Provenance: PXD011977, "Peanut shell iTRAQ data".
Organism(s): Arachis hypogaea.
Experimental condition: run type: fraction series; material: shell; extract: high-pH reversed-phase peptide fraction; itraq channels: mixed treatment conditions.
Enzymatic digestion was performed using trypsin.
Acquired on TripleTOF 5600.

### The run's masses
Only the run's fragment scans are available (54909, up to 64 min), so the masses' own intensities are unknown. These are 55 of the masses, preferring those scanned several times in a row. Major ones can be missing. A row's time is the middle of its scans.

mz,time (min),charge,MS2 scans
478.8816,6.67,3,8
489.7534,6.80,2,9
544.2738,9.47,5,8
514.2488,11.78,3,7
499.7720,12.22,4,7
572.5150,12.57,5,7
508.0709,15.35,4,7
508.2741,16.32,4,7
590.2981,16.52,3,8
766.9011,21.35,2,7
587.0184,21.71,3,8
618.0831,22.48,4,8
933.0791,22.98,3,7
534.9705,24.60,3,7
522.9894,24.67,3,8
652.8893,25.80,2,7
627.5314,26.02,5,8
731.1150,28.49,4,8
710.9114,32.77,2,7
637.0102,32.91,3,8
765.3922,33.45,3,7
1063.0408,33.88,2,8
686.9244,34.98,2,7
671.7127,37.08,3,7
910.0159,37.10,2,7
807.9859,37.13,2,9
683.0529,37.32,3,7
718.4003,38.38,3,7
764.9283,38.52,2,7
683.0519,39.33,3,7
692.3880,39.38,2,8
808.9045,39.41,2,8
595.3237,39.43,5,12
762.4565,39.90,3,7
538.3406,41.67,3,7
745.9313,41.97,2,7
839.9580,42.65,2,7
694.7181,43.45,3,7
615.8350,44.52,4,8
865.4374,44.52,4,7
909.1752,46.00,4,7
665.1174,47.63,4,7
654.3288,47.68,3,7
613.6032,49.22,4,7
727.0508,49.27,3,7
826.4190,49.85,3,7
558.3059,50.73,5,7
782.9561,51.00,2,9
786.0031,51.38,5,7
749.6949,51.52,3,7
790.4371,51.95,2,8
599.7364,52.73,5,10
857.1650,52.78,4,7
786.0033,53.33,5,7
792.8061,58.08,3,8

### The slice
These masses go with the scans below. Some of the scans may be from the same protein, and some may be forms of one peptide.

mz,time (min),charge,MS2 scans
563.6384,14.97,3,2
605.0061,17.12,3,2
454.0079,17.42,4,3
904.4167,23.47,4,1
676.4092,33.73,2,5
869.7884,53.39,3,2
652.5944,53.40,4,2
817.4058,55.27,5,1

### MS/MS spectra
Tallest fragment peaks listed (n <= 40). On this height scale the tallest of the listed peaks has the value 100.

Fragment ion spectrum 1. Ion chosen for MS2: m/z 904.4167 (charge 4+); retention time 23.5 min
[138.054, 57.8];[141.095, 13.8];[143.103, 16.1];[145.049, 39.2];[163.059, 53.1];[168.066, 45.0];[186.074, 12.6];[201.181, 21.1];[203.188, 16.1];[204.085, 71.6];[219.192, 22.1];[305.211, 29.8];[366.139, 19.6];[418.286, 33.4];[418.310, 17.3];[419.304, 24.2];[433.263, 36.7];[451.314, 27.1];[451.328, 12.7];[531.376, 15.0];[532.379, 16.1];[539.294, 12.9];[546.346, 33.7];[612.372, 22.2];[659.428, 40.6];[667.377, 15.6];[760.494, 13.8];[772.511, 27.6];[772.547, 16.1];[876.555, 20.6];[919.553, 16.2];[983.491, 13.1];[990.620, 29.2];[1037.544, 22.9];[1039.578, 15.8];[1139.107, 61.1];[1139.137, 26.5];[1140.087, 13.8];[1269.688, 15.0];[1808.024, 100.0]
Possible identities: unidentified

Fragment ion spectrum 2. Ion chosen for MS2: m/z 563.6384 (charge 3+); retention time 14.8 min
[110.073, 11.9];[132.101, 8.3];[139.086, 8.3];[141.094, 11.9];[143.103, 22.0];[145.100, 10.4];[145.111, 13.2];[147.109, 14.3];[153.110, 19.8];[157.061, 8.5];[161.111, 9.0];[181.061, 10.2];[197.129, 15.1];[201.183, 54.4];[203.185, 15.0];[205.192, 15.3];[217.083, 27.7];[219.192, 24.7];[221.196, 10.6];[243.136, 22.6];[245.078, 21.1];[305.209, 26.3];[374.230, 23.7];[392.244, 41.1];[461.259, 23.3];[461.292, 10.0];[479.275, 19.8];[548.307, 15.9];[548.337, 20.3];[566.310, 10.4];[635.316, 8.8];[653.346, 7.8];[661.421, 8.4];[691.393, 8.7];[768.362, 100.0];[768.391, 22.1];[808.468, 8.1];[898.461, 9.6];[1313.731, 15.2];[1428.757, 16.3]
Possible identities:
* [+304.2054]-SSSSDLK[+304.2054]DEL | 0.99
Fragment ions: 132.101 [y1], 808.468 [y4], 392.244 [b1], 479.275 [b2], 566.310 [b3], 653.346 [b4], 768.362 [b5], 1313.731 [b7], 1428.757 [b8], 243.136 [y2-H2O], 461.259 [b2-H2O], 548.307 [b3-H2O], 305.209 [tag ion]

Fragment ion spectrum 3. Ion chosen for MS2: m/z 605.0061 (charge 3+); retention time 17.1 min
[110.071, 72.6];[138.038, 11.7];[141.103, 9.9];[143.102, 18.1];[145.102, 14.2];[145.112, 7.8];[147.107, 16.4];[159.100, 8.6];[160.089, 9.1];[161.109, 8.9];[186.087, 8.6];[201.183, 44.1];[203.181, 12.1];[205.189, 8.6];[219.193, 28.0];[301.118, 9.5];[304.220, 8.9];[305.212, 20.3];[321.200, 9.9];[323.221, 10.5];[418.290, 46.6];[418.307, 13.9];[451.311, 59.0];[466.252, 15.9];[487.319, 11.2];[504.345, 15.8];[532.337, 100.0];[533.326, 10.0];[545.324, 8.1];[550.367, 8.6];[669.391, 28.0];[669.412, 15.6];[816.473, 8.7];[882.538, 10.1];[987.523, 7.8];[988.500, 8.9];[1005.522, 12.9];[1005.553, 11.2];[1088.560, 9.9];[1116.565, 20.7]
Possible identities:
* [+304.2054]-LNHFDGQFVK[+304.2054] | 0.99
Fragment ions: 451.311 [y1], 882.538 [y5], 418.290 [b1], 532.337 [b2], 669.391 [b3], 816.473 [b4], 466.252 [b5^2], 988.500 [b6], 1116.565 [b7], 504.345 [a2], 186.087 [GQ internal], 110.071 [Imm-H], 305.212 [tag ion]

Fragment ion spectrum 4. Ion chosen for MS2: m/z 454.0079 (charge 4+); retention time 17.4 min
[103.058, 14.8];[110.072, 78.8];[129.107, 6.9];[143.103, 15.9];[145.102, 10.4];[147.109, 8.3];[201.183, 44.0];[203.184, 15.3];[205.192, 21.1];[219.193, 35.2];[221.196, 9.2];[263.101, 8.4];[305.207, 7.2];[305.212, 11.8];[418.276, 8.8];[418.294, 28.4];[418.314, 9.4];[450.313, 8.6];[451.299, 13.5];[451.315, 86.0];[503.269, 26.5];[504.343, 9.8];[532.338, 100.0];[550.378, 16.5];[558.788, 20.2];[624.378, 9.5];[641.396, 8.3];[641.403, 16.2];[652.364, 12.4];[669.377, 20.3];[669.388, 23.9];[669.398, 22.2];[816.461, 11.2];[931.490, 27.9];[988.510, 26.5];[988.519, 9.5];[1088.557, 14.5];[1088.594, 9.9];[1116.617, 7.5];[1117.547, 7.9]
Same neutral mass as scan 3, at another charge and at about the same time. Recurring here: that scan's b1, b2, b3, b4, b6 and y1.
Possible identities:
* [+304.2054]-LNHFDGQFVK[+304.2054] | 0.99
Fragment ions: 451.315 [y1], 550.378 [y2], 418.294 [b1], 532.338 [b2], 669.398 [b3], 816.461 [b4], 931.490 [b5], 988.519 [b6], 558.788 [b7^2], 652.364 [b3-NH3], 504.343 [a2], 641.403 [a3], 263.101 [FD internal], 110.072 [Imm-H], 305.212 [tag ion]

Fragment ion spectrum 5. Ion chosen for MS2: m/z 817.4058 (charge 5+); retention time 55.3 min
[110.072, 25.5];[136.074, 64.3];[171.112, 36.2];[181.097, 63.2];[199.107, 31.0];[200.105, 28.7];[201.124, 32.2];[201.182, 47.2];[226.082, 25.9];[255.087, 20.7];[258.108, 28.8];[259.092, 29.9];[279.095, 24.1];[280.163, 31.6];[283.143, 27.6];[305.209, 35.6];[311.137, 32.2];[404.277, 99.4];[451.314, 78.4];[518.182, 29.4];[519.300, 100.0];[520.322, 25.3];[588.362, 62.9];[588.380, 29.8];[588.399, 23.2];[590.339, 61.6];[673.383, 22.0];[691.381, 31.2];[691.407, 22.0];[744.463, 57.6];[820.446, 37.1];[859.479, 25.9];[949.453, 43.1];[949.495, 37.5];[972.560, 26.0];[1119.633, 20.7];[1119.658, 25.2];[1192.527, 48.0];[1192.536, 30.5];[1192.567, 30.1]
Possible identities:
* [+304.2054]-VDATEENELAQEYDIQGFPTVYFFIDGVHK[+304.2054] | 0.90
Fragment ions: 451.314 [y1], 588.380 [y2], 744.463 [y4], 859.479 [y5], 972.560 [y6], 1119.658 [y7], 404.277 [b1], 519.300 [b2], 590.339 [b3], 691.381 [b4], 820.446 [b5], 949.495 [b6], 1192.567 [b8], 673.383 [b4-H2O], 171.112 [PT-CO internal], 181.097 [PT-H2O internal], 199.107 [PT internal], 201.124 [TV internal], 258.108 [QE internal], 259.092 [EE internal], 279.095 [YD internal], 283.143 [YF-CO internal], 311.137 [YF internal], 110.072 [Imm-H], 136.074 [Imm-Y], 305.209 [tag ion]

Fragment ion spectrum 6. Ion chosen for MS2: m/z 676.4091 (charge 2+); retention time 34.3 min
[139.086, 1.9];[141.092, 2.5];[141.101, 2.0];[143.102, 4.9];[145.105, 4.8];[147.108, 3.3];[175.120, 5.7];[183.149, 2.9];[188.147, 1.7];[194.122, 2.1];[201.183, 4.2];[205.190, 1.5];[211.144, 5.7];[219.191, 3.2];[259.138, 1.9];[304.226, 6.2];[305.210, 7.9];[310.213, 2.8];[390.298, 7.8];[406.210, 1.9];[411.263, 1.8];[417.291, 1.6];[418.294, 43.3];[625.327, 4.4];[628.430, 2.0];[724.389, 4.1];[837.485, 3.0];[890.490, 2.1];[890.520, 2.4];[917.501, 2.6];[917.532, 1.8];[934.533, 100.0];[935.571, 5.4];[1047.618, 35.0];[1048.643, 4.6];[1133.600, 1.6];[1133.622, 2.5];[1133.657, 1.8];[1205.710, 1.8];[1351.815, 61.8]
Possible identities:
* [+304.2054]-LPLVTTFTR | 0.99
Fragment ions: 175.120 [y1], 625.327 [y5], 724.389 [y6], 837.485 [y7], 934.533 [y8], 418.294 [b1], 628.430 [b3], 259.138 [y2-NH3], 406.210 [y3-NH3], 917.501 [y8-NH3], 390.298 [a1], 1351.815 [prec], 183.149 [PL-CO internal], 211.144 [PL internal], 310.213 [PLV internal], 305.210 [tag ion]

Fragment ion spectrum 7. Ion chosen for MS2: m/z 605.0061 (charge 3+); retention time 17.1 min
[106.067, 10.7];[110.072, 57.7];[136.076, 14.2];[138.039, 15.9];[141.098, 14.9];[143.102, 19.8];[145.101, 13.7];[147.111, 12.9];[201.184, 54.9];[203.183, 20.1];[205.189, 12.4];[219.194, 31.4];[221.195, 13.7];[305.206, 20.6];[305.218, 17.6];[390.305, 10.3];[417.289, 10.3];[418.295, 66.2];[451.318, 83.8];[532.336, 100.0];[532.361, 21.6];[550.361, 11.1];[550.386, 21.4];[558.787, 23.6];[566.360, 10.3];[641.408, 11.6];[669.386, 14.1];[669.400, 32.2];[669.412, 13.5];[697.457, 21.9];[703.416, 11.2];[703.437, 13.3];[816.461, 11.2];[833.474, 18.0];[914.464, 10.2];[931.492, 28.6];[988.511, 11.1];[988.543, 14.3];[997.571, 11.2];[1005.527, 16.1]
Same precursor as scan 3 and at about the same time. Shared peaks include that scan's b1, b2, b3, b4, b6 and y1.
Possible identities:
* [+304.2054]-LNHFDGQFVK[+304.2054] | 0.99
Fragment ions: 451.318 [y1], 550.386 [y2], 697.457 [y3], 997.571 [y6], 418.295 [b1], 532.336 [b2], 669.400 [b3], 816.461 [b4], 931.492 [b5], 988.511 [b6], 558.787 [b7^2], 914.464 [b5-NH3], 390.305 [a1], 641.408 [a3], 110.072 [Imm-H]

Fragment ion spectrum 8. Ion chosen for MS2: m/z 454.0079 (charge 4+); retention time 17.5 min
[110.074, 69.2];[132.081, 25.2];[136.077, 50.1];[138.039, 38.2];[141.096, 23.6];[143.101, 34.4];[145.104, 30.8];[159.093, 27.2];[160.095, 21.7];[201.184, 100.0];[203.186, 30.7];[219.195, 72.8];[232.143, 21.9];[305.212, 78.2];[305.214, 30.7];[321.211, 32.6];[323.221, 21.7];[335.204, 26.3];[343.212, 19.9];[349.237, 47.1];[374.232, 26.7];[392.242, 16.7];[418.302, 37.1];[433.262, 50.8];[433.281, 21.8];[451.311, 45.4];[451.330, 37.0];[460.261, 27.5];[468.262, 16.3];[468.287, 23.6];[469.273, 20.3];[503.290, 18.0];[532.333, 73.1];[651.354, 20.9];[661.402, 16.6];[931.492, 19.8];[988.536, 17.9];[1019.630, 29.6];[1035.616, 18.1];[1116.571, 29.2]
The same precursor as scan 4 and at about the same time. Shared peaks include that scan's b1, b2, b5 and y1.
Possible identities:
* [+304.2054]-LNHFDGQFVK[+304.2054] | 0.99
Fragment ions: 451.311 [y1], 349.237 [y3^2], 418.302 [b1], 532.333 [b2], 335.204 [b3^2], 931.492 [b5], 1116.571 [b7], 433.262 [y5-NH3^2], 110.074 [Imm-H], 305.212 [tag ion]

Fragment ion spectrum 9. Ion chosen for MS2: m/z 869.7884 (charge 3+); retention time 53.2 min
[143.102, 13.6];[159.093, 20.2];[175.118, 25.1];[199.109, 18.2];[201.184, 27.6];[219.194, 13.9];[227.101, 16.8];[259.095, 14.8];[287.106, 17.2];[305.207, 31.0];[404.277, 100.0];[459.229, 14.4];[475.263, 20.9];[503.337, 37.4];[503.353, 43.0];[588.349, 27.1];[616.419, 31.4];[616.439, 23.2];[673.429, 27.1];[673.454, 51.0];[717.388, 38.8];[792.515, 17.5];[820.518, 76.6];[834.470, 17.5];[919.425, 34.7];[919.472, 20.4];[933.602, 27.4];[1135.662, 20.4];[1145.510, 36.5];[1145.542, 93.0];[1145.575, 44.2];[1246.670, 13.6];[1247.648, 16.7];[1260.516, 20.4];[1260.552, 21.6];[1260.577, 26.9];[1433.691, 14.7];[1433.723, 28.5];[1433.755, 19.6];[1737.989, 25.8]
Possible identities:
* [+304.2054]-VVLGFLN[+0.9840]SLVDPESDELAAASR | 0.95
Fragment ions: 175.118 [y1], 475.263 [y5], 588.349 [y6], 717.388 [y7], 1145.542 [y11], 1260.577 [y12], 404.277 [b1], 503.353 [b2], 616.439 [b3], 673.454 [b4], 820.518 [b5], 933.602 [b6], 1135.662 [b8], 199.109 [PE-CO internal], 227.101 [PE internal]

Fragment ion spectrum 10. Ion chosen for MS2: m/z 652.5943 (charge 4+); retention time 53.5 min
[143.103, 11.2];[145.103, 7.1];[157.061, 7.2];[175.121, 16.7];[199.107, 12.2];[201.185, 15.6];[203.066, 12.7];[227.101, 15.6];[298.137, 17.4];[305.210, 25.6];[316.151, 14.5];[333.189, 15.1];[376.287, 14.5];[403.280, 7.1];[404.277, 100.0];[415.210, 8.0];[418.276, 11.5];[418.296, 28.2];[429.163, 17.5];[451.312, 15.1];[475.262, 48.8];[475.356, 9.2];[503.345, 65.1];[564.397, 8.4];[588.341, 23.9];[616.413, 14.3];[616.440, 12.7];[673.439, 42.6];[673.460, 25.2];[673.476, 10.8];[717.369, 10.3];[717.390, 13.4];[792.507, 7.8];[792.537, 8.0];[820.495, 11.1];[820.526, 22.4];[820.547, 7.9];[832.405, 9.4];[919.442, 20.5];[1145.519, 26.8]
The same neutral mass as scan 9, at another charge and at about the same time. The peaks in common include that scan's b2, b3, b4, b5, y1, y5, y6 and y7.
Possible identities:
* [+304.2054]-VVLGFLN[+0.9840]SLVDPESDELAAASR | 0.60
* [+304.2054]-VVLGFLNSLVDPESDELAAASR picked at isotope +1 | 0.30
Deamidation and a 13C precursor both add about 1 Da.
Fragment ions (top candidate): 175.121 [y1], 333.189 [y3], 475.262 [y5], 588.341 [y6], 717.390 [y7], 832.405 [y8], 919.442 [y9], 404.277 [b1], 503.345 [b2], 616.440 [b3], 673.460 [b4], 820.526 [b5], 376.287 [a1], 475.356 [a2], 199.107 [PE-CO internal], 203.066 [N[+0.9840]S internal], 227.101 [PE internal], 316.151 [LN[+0.9840]S internal], 429.163 [DPES internal], 305.210 [tag ion]

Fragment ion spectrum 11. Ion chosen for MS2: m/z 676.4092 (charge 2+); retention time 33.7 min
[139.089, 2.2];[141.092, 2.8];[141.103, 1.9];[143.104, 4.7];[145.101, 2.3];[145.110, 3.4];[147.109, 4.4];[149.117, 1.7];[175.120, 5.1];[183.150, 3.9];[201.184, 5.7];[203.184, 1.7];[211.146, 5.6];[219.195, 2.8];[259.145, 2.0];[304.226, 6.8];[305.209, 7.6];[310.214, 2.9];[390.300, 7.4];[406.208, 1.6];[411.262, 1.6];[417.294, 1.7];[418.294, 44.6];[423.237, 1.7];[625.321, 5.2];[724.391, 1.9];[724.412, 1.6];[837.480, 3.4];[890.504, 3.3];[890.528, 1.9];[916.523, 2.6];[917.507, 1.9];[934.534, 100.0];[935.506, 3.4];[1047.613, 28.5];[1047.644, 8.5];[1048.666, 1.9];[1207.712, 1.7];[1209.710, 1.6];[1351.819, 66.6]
Same precursor as scan 6. The peaks in common include that scan's b1, y1, y5, y6, y7 and y8.
Possible identities:
* [+304.2054]-LPLVTTFTR | 0.99
Fragment ions: 175.120 [y1], 423.237 [y3], 625.321 [y5], 724.391 [y6], 837.480 [y7], 934.534 [y8], 418.294 [b1], 259.145 [y2-NH3], 406.208 [y3-NH3], 916.523 [y8-H2O], 917.507 [y8-NH3], 390.300 [a1], 1351.819 [prec], 310.214 [PLV internal], 411.262 [PLVT internal], 305.209 [tag ion]

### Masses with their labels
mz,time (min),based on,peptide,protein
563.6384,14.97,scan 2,[+304.2054]-SSSSDLK[+304.2054]DEL,Protein disulfide-isomerase (A0A445BVW9)
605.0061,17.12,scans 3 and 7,[+304.2054]-LNHFDGQFVK[+304.2054],Protein disulfide-isomerase (A0A445BVW9)
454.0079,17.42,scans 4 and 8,[+304.2054]-LNHFDGQFVK[+304.2054],Protein disulfide-isomerase (A0A445BVW9)
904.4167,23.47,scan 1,unlabelled,-
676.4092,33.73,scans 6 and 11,[+304.2054]-LPLVTTFTR,Protein disulfide-isomerase (A0A445BVW9)
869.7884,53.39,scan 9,[+304.2054]-VVLGFLN[+0.9840]SLVDPESDELAAASR,Protein disulfide-isomerase (A0A445BVW9)
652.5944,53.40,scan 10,[+304.2054]-VVLGFLN[+0.9840]SLVDPESDELAAASR (uncertain),Protein disulfide-isomerase (A0A445BVW9)
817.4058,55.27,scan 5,[+304.2054]-VDATEENELAQEYDIQGFPTVYFFIDGVHK[+304.2054],Protein disulfide-isomerase (A0A445BVW9)

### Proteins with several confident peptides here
- Scans 2, 3, 4, 5, 6, 7, 8, 9, 10 and 11: 5 peptides of Protein disulfide-isomerase (Ahy_A08g039303, A0A445BVW9). These scans cover residues 152-181, 223-244, 284-293, 305-313 and 576-585 of its 585 residues.